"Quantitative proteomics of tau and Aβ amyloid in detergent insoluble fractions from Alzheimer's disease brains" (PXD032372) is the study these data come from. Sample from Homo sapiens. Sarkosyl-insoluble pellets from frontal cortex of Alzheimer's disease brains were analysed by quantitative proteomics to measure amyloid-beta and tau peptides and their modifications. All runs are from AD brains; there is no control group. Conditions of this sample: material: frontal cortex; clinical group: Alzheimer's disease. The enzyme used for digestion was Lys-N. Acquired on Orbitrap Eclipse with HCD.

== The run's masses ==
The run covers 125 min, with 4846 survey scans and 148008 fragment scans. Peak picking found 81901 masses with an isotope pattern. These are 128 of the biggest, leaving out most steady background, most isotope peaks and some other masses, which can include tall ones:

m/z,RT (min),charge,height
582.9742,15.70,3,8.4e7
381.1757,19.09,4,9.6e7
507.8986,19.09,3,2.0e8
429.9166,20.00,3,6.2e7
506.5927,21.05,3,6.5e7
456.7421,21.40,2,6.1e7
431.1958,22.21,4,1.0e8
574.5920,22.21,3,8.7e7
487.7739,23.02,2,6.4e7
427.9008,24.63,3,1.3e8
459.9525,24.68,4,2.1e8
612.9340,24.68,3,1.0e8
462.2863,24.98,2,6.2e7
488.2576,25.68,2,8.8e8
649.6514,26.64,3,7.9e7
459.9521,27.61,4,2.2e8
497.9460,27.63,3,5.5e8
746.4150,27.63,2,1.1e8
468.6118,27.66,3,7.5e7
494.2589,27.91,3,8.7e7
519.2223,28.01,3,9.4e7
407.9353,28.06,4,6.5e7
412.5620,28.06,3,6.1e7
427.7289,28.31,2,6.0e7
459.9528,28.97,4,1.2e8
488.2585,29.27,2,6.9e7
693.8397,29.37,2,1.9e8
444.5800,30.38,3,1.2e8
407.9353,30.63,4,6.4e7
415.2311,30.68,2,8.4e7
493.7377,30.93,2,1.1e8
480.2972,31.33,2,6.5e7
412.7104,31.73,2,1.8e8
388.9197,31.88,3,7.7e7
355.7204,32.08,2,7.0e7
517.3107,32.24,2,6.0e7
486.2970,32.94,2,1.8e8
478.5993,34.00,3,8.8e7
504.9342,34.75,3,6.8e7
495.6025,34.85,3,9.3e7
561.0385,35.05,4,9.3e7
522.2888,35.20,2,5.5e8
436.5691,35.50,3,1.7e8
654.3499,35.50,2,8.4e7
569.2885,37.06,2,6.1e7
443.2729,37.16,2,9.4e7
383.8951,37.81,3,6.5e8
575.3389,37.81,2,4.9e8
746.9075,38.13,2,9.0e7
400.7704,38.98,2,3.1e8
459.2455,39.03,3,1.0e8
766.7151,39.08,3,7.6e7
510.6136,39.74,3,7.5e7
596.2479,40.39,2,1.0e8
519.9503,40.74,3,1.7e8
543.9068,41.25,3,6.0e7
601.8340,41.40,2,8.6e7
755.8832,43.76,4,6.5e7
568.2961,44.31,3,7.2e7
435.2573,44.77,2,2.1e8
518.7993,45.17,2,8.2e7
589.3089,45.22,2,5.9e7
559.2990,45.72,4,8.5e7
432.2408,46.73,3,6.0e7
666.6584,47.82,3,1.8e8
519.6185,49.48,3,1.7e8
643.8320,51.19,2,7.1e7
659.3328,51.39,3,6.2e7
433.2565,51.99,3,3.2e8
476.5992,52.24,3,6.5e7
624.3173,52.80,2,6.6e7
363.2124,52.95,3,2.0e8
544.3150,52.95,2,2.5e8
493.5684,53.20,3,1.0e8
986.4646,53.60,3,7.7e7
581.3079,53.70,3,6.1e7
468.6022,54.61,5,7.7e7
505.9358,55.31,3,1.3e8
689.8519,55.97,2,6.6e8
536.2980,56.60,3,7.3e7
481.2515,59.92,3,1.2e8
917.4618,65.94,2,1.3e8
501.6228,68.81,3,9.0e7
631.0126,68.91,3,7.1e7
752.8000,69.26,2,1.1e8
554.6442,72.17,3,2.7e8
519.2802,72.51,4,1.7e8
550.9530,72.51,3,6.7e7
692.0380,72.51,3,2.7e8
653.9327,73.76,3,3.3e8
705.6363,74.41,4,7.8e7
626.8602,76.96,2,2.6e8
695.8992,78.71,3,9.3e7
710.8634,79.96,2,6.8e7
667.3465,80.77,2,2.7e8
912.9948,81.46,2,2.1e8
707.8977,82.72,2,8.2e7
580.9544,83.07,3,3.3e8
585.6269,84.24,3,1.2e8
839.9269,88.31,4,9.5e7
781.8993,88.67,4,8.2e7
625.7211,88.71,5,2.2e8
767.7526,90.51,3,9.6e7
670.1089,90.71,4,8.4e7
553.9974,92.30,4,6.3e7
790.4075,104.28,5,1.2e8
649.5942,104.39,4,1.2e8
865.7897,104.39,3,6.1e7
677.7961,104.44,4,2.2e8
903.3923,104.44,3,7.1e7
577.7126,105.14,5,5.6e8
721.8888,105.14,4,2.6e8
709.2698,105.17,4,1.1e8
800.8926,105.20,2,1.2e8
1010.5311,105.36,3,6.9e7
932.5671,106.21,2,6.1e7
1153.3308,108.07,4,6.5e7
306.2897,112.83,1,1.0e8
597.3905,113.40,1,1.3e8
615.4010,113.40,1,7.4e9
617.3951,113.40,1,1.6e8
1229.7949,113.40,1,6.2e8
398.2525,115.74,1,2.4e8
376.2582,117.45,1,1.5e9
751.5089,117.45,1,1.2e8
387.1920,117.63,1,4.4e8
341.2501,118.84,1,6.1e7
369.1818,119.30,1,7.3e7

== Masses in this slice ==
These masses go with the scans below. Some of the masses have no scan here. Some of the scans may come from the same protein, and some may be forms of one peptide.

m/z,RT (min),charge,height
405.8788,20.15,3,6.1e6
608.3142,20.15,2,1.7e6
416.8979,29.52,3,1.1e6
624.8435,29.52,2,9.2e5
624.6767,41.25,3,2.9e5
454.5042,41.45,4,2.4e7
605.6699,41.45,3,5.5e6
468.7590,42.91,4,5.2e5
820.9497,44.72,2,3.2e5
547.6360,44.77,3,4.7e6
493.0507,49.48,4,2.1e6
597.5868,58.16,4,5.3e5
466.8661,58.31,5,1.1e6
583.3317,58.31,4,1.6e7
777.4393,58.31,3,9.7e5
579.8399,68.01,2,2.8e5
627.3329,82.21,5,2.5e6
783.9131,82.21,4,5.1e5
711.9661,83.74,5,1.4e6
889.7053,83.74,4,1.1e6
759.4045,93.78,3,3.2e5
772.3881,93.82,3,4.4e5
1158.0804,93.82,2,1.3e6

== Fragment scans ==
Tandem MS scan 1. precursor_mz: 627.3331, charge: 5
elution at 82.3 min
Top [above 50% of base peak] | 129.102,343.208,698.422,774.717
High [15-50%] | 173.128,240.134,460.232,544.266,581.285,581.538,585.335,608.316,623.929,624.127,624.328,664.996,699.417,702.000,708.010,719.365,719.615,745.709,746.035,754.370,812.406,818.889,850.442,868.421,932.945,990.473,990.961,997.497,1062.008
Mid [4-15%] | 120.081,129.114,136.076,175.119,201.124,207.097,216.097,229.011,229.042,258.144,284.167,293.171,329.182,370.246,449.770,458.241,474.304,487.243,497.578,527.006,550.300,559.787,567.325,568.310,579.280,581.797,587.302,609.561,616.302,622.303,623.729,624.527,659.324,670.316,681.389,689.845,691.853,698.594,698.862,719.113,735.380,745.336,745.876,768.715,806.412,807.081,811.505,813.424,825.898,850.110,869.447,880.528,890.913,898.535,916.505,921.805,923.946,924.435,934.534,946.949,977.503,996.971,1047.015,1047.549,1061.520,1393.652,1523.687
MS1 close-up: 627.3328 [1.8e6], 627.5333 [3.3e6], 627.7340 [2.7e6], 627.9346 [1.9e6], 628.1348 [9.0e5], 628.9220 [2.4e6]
What each peak is: 120.081 [imm. F], 129.114 [imm. R], 136.076 [imm. Y], 173.128 [internal LS-CO], 175.119 [y1], 201.124 [internal LS], 216.097 [internal QS], 240.134 [internal EK-H2O], 258.144 [internal EK], 284.167 [b5-H2O^2+], 293.171 [b5^2+], 329.182 [internal LQS], 343.208 [y3], 370.246 [b3], 449.770 [b8^2+], 458.241 [y4], 460.232 [y11^3+], 487.243 [y8^2+], 544.266 [y9^2+], 567.325 [b5-H2O], 568.310 [b5-NH3], 579.280 [y14^3+], 585.335 [b5], 608.316 [y10^2+], 622.303 [y15^3+], 623.729 [parent-H2O^5+], 623.929 [parent-NH3^5+], 624.127 [parent-NH3^5+ M+1], 624.328 [parent-NH3^5+ M+2], 624.527 [parent-NH3^5+ M+3], 664.996 [y16^3+], 670.316 [y6], 681.389 [b6-NH3], 689.845 [y11^2+], 698.422 [b6], 708.010 [y17^3+], 745.709 [y18^3+], 754.370 [y12^2+], 774.717 [y19^3+], 811.505 [b7], 812.406 [y20^3+], 818.889 [y13^2+], 850.110 [y21^3+], 850.442 [y21^3+ M+1], 868.421 [y14^2+], 880.528 [b8-H2O], 898.535 [b8], 921.805 [y23^3+], 923.946 [y15-H2O^2+], 924.435 [y15-NH3^2+], 932.945 [y15^2+], 1061.520 [y17^2+]
First choice: KLQSQLLSIEKEVEEYKNFRPDDPAR, probability 99%
Protein: Dynamin-1 (DNM1, Q05193)

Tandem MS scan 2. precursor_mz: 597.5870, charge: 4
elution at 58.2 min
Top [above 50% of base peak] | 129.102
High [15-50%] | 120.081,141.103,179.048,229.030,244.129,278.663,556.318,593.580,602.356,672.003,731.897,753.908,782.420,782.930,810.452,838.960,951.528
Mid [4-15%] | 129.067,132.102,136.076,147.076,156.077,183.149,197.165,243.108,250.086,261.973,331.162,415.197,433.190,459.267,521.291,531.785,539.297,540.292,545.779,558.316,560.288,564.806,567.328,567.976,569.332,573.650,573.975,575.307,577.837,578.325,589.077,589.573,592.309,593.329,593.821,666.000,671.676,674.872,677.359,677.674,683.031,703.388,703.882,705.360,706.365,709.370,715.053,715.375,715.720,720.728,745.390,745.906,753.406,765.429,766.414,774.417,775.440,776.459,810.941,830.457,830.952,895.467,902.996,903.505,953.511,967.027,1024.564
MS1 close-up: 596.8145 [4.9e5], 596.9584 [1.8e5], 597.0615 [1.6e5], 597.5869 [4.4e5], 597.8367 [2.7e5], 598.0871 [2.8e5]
What each peak is: 278.663 [y5^2+], 459.267 [y4], 521.291 [y9^2+], 539.297 [y5-NH3], 556.318 [y5], 569.332 [y10-NH3^2+], 573.650 [b14^3+], 577.837 [y10^2+], 593.329 [parent-NH3^4+], 593.580 [parent-NH3^4+ M+1], 674.872 [y11^2+], 683.031 [y17^3+], 720.728 [y18^3+], 731.897 [y12^2+], 782.420 [y13^2+], 830.457 [y14-NH3^2+], 830.952 [y14-NH3^2+ M+1], 838.960 [y14^2+], 902.996 [y15^2+], 903.505 [y15^2+ M+1], 967.027 [y16^2+], 1024.564 [y9-NH3]
First choice: KVLNQQLTNH(+57.02)IRDTLPGLRN, probability 90%
Protein: Dynamin-1 (DNM1, Q05193)

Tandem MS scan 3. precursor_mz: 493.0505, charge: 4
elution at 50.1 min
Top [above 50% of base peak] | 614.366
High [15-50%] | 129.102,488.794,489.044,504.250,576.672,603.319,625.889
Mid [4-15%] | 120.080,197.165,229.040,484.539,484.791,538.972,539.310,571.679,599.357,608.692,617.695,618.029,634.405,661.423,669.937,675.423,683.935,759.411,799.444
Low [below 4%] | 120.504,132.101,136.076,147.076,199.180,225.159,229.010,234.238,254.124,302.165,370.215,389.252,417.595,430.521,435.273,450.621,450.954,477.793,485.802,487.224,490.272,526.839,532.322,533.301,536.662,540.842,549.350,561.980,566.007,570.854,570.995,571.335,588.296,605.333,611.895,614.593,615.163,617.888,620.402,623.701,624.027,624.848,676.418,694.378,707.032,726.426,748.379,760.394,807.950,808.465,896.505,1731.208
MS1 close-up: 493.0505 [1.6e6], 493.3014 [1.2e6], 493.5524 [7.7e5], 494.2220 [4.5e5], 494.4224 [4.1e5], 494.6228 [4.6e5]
What each peak is: 136.076 [imm. Y], 147.076 [y1], 225.159 [b2-NH3], 302.165 [y5^2+], 487.224 [y4-NH3], 488.794 [parent-NH3^4+], 489.044 [parent-NH3^4+ M+1], 504.250 [y4], 538.972 [y14^3+], 539.310 [y14^3+ M+1], 540.842 [b9-NH3^2+], 549.350 [b9^2+], 576.672 [y15^3+], 603.319 [y5], 614.366 [y16^3+], 624.848 [y11^2+], 625.889 [b11-NH3^2+], 634.405 [b11^2+], 675.423 [b12-NH3^2+], 683.935 [b12^2+], 694.378 [y12-NH3^2+], 759.411 [y7], 799.444 [y14-NH3^2+], 807.950 [y14^2+]
First choice: KLLPLRRGYIGVVNRSQ, probability 99%
Protein: Dynamin-1 (DNM1, Q05193) (or a close relative)

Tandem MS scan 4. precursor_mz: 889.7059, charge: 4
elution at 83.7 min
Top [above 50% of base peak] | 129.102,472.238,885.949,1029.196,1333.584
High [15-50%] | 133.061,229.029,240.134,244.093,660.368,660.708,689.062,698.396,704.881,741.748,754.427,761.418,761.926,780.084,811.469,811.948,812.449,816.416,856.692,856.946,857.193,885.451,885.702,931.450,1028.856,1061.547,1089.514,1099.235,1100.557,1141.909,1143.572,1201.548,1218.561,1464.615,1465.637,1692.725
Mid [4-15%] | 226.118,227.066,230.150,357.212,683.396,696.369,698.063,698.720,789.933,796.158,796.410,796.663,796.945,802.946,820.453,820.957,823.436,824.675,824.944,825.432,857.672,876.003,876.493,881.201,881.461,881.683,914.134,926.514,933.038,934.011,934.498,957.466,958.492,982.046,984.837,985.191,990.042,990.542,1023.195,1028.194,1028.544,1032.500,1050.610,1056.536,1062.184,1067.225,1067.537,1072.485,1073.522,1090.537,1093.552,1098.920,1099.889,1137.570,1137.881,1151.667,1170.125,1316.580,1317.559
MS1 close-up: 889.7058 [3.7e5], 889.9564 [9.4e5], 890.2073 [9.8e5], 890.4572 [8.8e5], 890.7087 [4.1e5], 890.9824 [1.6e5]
What each peak is: 133.061 [y1], 226.118 [internal PQ], 230.150 [a2], 240.134 [b2-H2O], 244.093 [y2-H2O], 357.212 [b3], 472.238 [b4], 660.368 [b18^3+], 660.708 [b18^3+ M+1], 696.369 [b13-NH3^2+], 698.063 [b19^3+], 698.396 [b19^3+ M+1], 704.881 [b13^2+], 741.748 [b20^3+], 761.418 [b14^2+], 761.926 [b14^2+ M+1], 780.084 [b21^3+], 802.946 [b15-H2O^2+], 811.948 [b15^2+], 812.449 [b15^2+ M+1], 816.416 [y7], 876.003 [b16^2+], 885.451 [parent-NH3^4+], 885.702 [parent-NH3^4+ M+1], 885.949 [parent-NH3^4+ M+2], 914.134 [b25^3+], 931.450 [y8], 990.042 [b18^2+], 990.542 [b18^2+ M+1], 1028.194 [b28^3+], 1028.856 [y28^3+], 1029.196 [y28^3+ M+1], 1032.500 [y9], 1072.485 [y10-NH3], 1089.514 [y10], 1098.920 [b30^3+], 1141.909 [b31^3+], 1143.572 [y21-H2O^2+], 1201.548 [y11-NH3], 1218.561 [y11], 1316.580 [y12-NH3], 1333.584 [y12], 1464.615 [y13], 1692.725 [y15]
First choice: KEVDPQGQRTIGVITKLDLMDEGTDARDVLEN, probability 99%
Protein: Dynamin-1 (DNM1, Q05193)

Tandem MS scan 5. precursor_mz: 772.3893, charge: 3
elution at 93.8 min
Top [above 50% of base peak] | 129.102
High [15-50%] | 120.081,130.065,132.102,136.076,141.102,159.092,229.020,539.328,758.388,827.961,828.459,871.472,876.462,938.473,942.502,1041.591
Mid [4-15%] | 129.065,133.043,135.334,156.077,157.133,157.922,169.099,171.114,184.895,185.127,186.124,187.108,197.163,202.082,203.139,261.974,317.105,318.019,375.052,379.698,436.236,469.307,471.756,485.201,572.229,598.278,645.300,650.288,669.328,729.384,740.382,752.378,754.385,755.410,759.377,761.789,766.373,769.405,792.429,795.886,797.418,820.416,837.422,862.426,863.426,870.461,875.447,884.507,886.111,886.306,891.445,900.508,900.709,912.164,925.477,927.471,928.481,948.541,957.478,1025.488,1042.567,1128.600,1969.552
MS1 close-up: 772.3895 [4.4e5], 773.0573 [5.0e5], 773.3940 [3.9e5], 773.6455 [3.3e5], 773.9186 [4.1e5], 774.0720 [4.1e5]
What each peak is: 132.102 [y1], 133.043 [imm. C(cam)], 185.127 [y2-H2O], 203.139 [y2], 379.698 [b6^2+], 436.236 [b7^2+], 471.756 [b8^2+], 485.201 [internal PANSD], 645.300 [b5], 740.382 [b6-H2O], 758.388 [b6], 766.373 [parent-H2O^3+], 871.472 [b7], 925.477 [b8-NH3], 942.502 [b8], 1041.591 [b9], 1128.600 [b10]
First choice: KENC(+57.02)LILAVSPANSDLANSDAL, probability 90%
Protein: Dynamin-1 (DNM1, Q05193)

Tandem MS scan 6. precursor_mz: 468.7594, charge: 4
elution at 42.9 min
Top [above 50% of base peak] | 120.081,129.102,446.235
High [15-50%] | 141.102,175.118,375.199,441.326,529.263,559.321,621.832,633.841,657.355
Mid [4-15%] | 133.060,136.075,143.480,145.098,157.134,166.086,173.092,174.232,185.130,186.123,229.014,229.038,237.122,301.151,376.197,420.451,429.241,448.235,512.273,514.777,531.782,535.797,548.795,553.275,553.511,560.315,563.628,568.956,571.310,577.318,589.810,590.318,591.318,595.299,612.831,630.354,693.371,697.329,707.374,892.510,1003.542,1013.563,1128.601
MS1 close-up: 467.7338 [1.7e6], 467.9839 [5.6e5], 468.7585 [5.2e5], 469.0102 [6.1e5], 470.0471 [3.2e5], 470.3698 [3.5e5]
What each peak is: 175.118 [y1], 301.151 [b2], 375.199 [y3], 446.235 [y4], 529.263 [b4], 535.797 [b9^2+], 559.321 [y5], 571.310 [y11-NH3^2+], 577.318 [b10-H2O^2+], 612.831 [b11-H2O^2+], 621.832 [b11^2+], 630.354 [y6], 657.355 [b12^2+]
First choice: KD(+57.02)IDGKKDITAALAAER, probability 30% / K(+57.02)DIDGKKDITAALAAER, probability 25% / (+57.02)-KDIDGKKDITAALAAER, probability 25% / something else, probability 20%
Protein: Dynamin-1 (DNM1, Q05193), if the peptide is right

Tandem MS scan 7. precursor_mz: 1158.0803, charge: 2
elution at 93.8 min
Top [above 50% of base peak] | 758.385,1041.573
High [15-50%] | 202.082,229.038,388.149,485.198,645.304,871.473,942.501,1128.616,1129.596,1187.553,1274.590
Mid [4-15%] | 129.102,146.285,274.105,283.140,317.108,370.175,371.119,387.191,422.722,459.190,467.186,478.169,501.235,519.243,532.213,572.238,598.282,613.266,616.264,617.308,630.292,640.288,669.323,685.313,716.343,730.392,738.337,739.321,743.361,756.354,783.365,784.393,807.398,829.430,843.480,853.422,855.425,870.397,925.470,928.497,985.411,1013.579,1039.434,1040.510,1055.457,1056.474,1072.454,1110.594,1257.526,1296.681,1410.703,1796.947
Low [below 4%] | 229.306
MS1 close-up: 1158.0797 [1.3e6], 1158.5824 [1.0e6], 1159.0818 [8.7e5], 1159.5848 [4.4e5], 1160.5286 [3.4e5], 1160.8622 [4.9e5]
The same neutral mass as scan 5, in a different charge state and at about the same time. Recurring here: scan 5's b5, b6, b7, b8, b9 and b10.
What each peak is: 202.082 [internal NS], 274.105 [internal SDA], 283.140 [internal PAN], 317.108 [internal NSD], 370.175 [internal SPAN], 387.191 [y4-H2O], 388.149 [internal ANSD], 485.198 [internal PANSD], 501.235 [y5-H2O], 519.243 [y5], 532.213 [b4], 598.282 [internal PANSDL], 617.308 [a5], 645.304 [b5], 730.392 [a6], 758.385 [b6], 843.480 [a7], 871.473 [b7], 925.470 [b8-NH3], 942.501 [b8], 1013.579 [a9], 1041.573 [b9], 1110.594 [b10-H2O], 1128.616 [b10], 1187.553 [y12], 1274.590 [y13], 1296.681 [b12], 1796.947 [b17]
First choice: KENC(+57.02)LILAVSPANSDLANSDAL, probability 90%
Protein: Dynamin-1 (DNM1, Q05193)

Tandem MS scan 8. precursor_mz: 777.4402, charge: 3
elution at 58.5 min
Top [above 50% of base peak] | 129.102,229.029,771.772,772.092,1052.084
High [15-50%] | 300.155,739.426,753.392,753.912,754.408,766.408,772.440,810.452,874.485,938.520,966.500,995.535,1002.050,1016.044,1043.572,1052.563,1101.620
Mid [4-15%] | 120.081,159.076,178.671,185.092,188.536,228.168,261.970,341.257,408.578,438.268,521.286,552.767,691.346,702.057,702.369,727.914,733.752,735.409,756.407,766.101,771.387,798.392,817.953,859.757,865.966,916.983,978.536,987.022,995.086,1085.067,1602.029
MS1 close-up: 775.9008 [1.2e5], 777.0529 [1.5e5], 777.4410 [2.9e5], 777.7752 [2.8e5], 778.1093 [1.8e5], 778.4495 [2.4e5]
Relative to scan 2, this peptide measures about 57.02 Da lighter. The peaks in common include that scan's y9^2+. Shifted by that mass, divided by the ion's charge: that scan's y13^2+ to 753.912, y14^2+ to 810.452, y15^2+ to 874.485, y16^2+ to 938.520.
What each peak is: 228.168 [b2], 341.257 [b3], 438.268 [b4-NH3], 521.286 [y9^2+], 753.912 [y13^2+], 754.408 [y13^2+ M+1], 771.772 [parent-NH3^3+], 810.452 [y14^2+], 865.966 [y15-NH3^2+], 874.485 [y15^2+], 938.520 [y16^2+], 987.022 [y17-NH3^2+], 995.535 [y17^2+], 1043.572 [y18-NH3^2+], 1052.084 [y18^2+], 1101.620 [y19^2+]
First choice: KVLNQQLTNHIRDTLPGLRN, probability 90%
Protein: Dynamin-1 (DNM1, Q05193)

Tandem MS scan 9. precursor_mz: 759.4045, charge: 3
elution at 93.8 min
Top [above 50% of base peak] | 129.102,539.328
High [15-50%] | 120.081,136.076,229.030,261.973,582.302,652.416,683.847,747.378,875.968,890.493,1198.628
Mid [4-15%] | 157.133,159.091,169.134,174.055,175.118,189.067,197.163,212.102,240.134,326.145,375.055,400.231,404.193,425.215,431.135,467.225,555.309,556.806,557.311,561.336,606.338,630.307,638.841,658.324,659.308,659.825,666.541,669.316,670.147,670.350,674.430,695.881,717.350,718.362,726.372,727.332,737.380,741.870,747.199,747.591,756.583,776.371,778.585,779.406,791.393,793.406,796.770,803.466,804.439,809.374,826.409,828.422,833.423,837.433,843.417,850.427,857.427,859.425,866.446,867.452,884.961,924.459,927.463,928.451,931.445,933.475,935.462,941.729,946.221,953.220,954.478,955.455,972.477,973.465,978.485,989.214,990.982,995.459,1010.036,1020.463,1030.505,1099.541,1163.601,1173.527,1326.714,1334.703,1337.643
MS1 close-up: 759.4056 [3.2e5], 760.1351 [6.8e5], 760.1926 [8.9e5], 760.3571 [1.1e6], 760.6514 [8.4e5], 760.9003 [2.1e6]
What each peak is: 175.118 [y1], 240.134 [b2-H2O], 555.309 [b5], 561.336 [y5], 674.430 [y6], 737.380 [b13^2+], 803.466 [y7], 826.409 [b7-NH3], 890.493 [y8], 935.462 [b17-H2O^2+], 1010.036 [y18^2+], 1334.703 [y12]
First choice: KEPSIKC(+57.02)VDMVVSELTATIR, probability 90%
Protein: a variant or close relative of Dynamin-1 (DNM1, Q05193)

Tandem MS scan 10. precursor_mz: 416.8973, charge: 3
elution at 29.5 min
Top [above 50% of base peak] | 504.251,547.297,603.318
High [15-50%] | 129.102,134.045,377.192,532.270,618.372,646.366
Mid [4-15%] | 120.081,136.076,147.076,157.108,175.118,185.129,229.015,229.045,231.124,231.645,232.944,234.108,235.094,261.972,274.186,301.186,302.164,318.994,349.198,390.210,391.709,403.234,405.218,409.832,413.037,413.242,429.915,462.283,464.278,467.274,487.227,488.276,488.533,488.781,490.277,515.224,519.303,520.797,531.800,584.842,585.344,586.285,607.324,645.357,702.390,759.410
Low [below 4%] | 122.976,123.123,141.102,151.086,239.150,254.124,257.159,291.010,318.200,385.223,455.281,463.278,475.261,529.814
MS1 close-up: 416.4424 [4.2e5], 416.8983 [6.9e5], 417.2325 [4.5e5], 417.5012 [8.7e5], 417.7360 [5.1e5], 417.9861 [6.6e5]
Compared with scan 3, this peptide measures about 720.50 Da lighter. Shared peaks include that scan's y1, y4, y5, y5^2+ and y7.
What each peak is: 136.076 [imm. Y], 147.076 [y1], 234.108 [y2], 302.164 [y5^2+], 349.198 [a3], 377.192 [b3], 390.210 [y3], 462.283 [a4], 487.227 [y4-NH3], 490.277 [b4], 504.251 [y4], 519.303 [a5], 547.297 [b5], 603.318 [y5], 618.372 [a6], 646.366 [b6], 702.390 [y6], 759.410 [y7]
First choice: RGYIGVVNRSQ, probability 99%
Protein: Dynamin-1 (DNM1, Q05193) (or a close relative)

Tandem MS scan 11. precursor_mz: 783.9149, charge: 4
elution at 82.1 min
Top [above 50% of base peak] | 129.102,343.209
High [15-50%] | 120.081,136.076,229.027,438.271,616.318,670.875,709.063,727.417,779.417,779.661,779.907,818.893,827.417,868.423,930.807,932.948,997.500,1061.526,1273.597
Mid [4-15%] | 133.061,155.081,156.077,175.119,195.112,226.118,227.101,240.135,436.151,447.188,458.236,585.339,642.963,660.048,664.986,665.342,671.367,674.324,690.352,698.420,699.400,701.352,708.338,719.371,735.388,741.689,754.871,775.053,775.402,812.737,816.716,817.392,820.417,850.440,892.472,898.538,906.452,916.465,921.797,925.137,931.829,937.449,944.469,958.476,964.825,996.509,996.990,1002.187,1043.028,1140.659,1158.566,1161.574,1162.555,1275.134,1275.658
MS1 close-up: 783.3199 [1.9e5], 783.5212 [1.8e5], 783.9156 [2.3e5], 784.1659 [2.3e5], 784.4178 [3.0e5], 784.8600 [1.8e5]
The same neutral mass as scan 1, in a different charge state and at about the same time. Recurring here: scan 1's y3, y4, y13^2+, y14^2+, y15^2+, y16^3+, y17^2+ and y23^3+.
What each peak is: 120.081 [imm. F], 136.076 [imm. Y], 175.119 [y1], 343.209 [y3], 458.236 [y4], 585.339 [b5], 664.986 [y16^3+], 698.420 [b6], 699.400 [b12^2+], 779.417 [parent-H2O^4+], 779.661 [parent-NH3^4+], 779.907 [parent-NH3^4+ M+1], 818.893 [y13^2+], 868.423 [y14^2+], 892.472 [b22^3+], 898.538 [b8], 921.797 [y23^3+], 930.807 [b23^3+], 932.948 [y15^2+], 996.990 [y16^2+], 997.500 [y16^2+ M+1], 1002.187 [y25^3+], 1061.526 [y17^2+], 1140.659 [b10], 1161.574 [y19^2+]
First choice: KLQSQLLSIEKEVEEYKNFRPDDPAR, probability 99%
Protein: Dynamin-1 (DNM1, Q05193)

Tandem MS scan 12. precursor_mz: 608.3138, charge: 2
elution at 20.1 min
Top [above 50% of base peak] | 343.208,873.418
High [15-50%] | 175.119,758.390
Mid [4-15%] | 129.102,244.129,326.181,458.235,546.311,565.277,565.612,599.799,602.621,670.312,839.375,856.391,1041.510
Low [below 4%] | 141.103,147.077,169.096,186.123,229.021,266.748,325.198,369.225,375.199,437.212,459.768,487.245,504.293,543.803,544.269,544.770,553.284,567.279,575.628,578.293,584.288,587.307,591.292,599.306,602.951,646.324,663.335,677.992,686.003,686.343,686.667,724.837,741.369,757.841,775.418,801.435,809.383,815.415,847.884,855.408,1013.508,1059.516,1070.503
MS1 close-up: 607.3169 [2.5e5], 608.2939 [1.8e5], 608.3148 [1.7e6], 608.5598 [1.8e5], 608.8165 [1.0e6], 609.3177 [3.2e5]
Relative to scan 1, this peptide measures about 1917.02 Da lighter. Recurring here: scan 1's y1, y3, y4, y6, y8^2+ and y9^2+.
What each peak is: 141.103 [internal PA-CO], 169.096 [internal PA], 175.119 [y1], 325.198 [y3-H2O], 326.181 [y3-NH3], 343.208 [y3], 437.212 [b7^2+], 458.235 [y4], 487.245 [y8^2+], 544.269 [y9^2+], 546.311 [b4], 599.306 [parent-H2O^2+], 599.799 [parent-NH3^2+], 670.312 [y6], 741.369 [b6-NH3], 758.390 [b6], 809.383 [y7-NH3], 855.408 [b7-H2O], 856.391 [b7-NH3], 873.418 [b7], 1013.508 [a9], 1041.510 [b9], 1070.503 [y9-NH3]
First choice: KNFRPDDPAR, probability 99%
Protein: Dynamin-1 (DNM1, Q05193)

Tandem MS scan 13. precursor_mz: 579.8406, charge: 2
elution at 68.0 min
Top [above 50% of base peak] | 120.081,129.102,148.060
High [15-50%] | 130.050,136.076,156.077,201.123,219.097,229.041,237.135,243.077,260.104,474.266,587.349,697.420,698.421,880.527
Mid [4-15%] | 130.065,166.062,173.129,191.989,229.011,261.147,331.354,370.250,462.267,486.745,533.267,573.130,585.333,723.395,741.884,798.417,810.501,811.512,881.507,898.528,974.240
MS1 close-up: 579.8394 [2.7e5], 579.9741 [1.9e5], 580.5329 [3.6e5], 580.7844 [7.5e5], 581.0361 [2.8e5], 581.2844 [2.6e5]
What each peak is: 130.050 [y1-H2O], 148.060 [y1], 261.147 [y2], 370.250 [b3], 585.333 [b5], 698.421 [b6], 811.512 [b7], 880.527 [b8-H2O], 881.507 [b8-NH3], 898.528 [b8]
First choice: KLQSQLLSLE, probability 50% / KLQSQLLSIE, probability 50%
Protein: Dynamin-1 (DNM1, Q05193) (or a close relative)

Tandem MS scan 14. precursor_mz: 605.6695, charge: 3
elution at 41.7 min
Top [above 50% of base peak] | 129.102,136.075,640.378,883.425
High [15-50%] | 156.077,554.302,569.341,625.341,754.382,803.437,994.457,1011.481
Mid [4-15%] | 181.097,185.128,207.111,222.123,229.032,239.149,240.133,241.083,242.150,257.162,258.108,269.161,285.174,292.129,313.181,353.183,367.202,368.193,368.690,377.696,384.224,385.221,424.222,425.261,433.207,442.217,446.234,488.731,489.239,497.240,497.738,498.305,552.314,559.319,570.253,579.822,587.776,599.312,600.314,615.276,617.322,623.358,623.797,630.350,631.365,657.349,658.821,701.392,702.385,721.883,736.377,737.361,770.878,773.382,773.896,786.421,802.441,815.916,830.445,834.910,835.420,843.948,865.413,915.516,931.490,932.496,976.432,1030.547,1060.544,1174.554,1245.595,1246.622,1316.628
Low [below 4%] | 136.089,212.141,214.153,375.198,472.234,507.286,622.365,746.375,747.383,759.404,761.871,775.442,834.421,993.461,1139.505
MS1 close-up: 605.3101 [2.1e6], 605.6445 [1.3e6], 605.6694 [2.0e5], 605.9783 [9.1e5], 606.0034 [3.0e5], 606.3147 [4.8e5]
What each peak is: 375.198 [y3], 384.224 [b7-H2O^2+], 446.234 [y4], 472.234 [b4], 507.286 [b9^2+], 559.319 [y5], 579.822 [y11^2+], 630.350 [y6], 657.349 [b6], 701.392 [y7], 802.441 [y8], 835.420 [y16-NH3^2+], 843.948 [y16^2+], 915.516 [y9], 1030.547 [y10]
First choice: KDIDGKKDITAALAAER, probability 90%
Protein: Dynamin-1 (DNM1, Q05193)
Probable co-eluting peptide: KQQLAAYQEEAERLH/3 at m/z 605.31, with 156.077 [y1], 257.162 [b2], 269.161 [y2], 425.261 [y3], 554.302 [y4], 569.341 [b5], 625.341 [y5], 640.378 [b6], 754.382 [y6], 803.437 [b7], 883.425 [y7], 931.490 [b8], 1011.481 [y8]

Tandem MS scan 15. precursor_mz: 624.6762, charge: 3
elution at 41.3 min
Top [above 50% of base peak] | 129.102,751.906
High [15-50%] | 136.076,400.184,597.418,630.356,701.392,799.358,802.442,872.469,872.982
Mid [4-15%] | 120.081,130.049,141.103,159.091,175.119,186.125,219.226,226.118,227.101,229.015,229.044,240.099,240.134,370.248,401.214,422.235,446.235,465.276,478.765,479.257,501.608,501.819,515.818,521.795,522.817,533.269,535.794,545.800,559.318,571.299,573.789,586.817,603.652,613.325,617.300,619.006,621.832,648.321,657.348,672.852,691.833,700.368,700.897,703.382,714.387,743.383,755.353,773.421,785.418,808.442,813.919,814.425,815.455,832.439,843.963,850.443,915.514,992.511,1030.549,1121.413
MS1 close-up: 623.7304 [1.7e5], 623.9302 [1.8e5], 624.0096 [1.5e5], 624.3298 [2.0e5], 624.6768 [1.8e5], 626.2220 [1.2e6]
What each peak is: 175.119 [y1], 226.118 [b2-H2O], 227.101 [b2-NH3], 446.235 [y4], 479.257 [b8^2+], 535.794 [b9^2+], 559.318 [y5], 613.325 [y6-NH3], 619.006 [parent-NH3^3+], 621.832 [b11^2+], 630.356 [y6], 657.348 [b12^2+], 700.897 [y13^2+], 701.392 [y7], 714.387 [b6], 785.418 [y8-NH3], 802.442 [y8], 872.469 [y16^2+], 915.514 [y9], 1030.549 [y10]
First choice: KDIDGK(+57.02)KDITAALAAER, probability 50% / KDIDGKK(+57.02)DITAALAAER, probability 20% / something else, probability 30%
Protein: Dynamin-1 (DNM1, Q05193), if the peptide is right

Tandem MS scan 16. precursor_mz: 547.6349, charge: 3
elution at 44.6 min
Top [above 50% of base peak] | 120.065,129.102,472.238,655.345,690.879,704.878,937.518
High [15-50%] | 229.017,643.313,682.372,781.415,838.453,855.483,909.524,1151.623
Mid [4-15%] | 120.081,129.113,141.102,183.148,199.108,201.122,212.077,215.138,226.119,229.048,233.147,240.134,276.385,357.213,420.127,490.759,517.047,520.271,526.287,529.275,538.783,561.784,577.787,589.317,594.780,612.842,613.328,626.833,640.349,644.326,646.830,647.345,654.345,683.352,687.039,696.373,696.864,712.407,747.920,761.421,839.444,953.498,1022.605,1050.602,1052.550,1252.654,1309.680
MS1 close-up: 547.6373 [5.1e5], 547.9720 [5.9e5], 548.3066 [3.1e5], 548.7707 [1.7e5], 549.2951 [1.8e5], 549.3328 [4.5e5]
Against scan 4, the neutral mass is about 1914.91 Da lighter. Recurring here: scan 4's b3, b4, b13^2+ and b14^2+.
What each peak is: 120.065 [y1], 129.113 [imm. R], 215.138 [y2-H2O], 233.147 [y2], 240.134 [b2-H2O], 357.213 [b3], 472.238 [b4], 561.784 [b10-NH3^2+], 626.833 [b11^2+], 646.830 [b12-NH3^2+], 655.345 [b12^2+], 704.878 [b13^2+], 761.421 [b14^2+], 1252.654 [b11], 1309.680 [b12]
First choice: KEVDPQGQRTIGVIT, probability 90%
Protein: Dynamin-1 (DNM1, Q05193)

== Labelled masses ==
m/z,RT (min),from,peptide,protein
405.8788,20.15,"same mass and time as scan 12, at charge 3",KNFRPDDPAR,DNM1
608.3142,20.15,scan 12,KNFRPDDPAR,DNM1
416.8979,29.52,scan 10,RGYIGVVNRSQ,DNM1 (or a close relative)
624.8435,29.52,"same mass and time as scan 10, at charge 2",RGYIGVVNRSQ,DNM1 (or a close relative)
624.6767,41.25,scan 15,KDIDGK(+57.02)KDITAALAAER (only a guess),"DNM1, if the peptide is right"
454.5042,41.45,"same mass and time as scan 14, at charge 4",KDIDGKKDITAALAAER,DNM1
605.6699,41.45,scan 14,KDIDGKKDITAALAAER,DNM1
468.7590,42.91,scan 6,KD(+57.02)IDGKKDITAALAAER (only a guess),"DNM1, if the peptide is right"
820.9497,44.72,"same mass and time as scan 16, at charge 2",KEVDPQGQRTIGVIT,DNM1
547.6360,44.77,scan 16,KEVDPQGQRTIGVIT,DNM1
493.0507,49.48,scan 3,KLLPLRRGYIGVVNRSQ,DNM1 (or a close relative)
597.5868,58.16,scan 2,KVLNQQLTNH(+57.02)IRDTLPGLRN,DNM1
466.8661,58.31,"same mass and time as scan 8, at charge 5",KVLNQQLTNHIRDTLPGLRN,DNM1
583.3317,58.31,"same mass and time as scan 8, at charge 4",KVLNQQLTNHIRDTLPGLRN,DNM1
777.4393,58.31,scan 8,KVLNQQLTNHIRDTLPGLRN,DNM1
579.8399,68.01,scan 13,KLQSQLLSLE (I or L uncertain),DNM1 (or a close relative)
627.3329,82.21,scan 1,KLQSQLLSIEKEVEEYKNFRPDDPAR,DNM1
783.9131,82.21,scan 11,KLQSQLLSIEKEVEEYKNFRPDDPAR,DNM1
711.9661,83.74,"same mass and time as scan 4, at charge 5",KEVDPQGQRTIGVITKLDLMDEGTDARDVLEN,DNM1
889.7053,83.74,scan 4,KEVDPQGQRTIGVITKLDLMDEGTDARDVLEN,DNM1
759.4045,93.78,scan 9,KEPSIKC(+57.02)VDMVVSELTATIR,a variant or close relative of DNM1
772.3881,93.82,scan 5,KENC(+57.02)LILAVSPANSDLANSDAL,DNM1
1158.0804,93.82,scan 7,KENC(+57.02)LILAVSPANSDLANSDAL,DNM1

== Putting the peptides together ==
- Scans 1, 2, 3, 4, 5, 7, 8, 9, 10, 11, 12, 13, 14 and 16: 11 peptides of Dynamin-1 (DNM1, Q05193) or of its close relatives. Scans 6 and 15 may belong here too.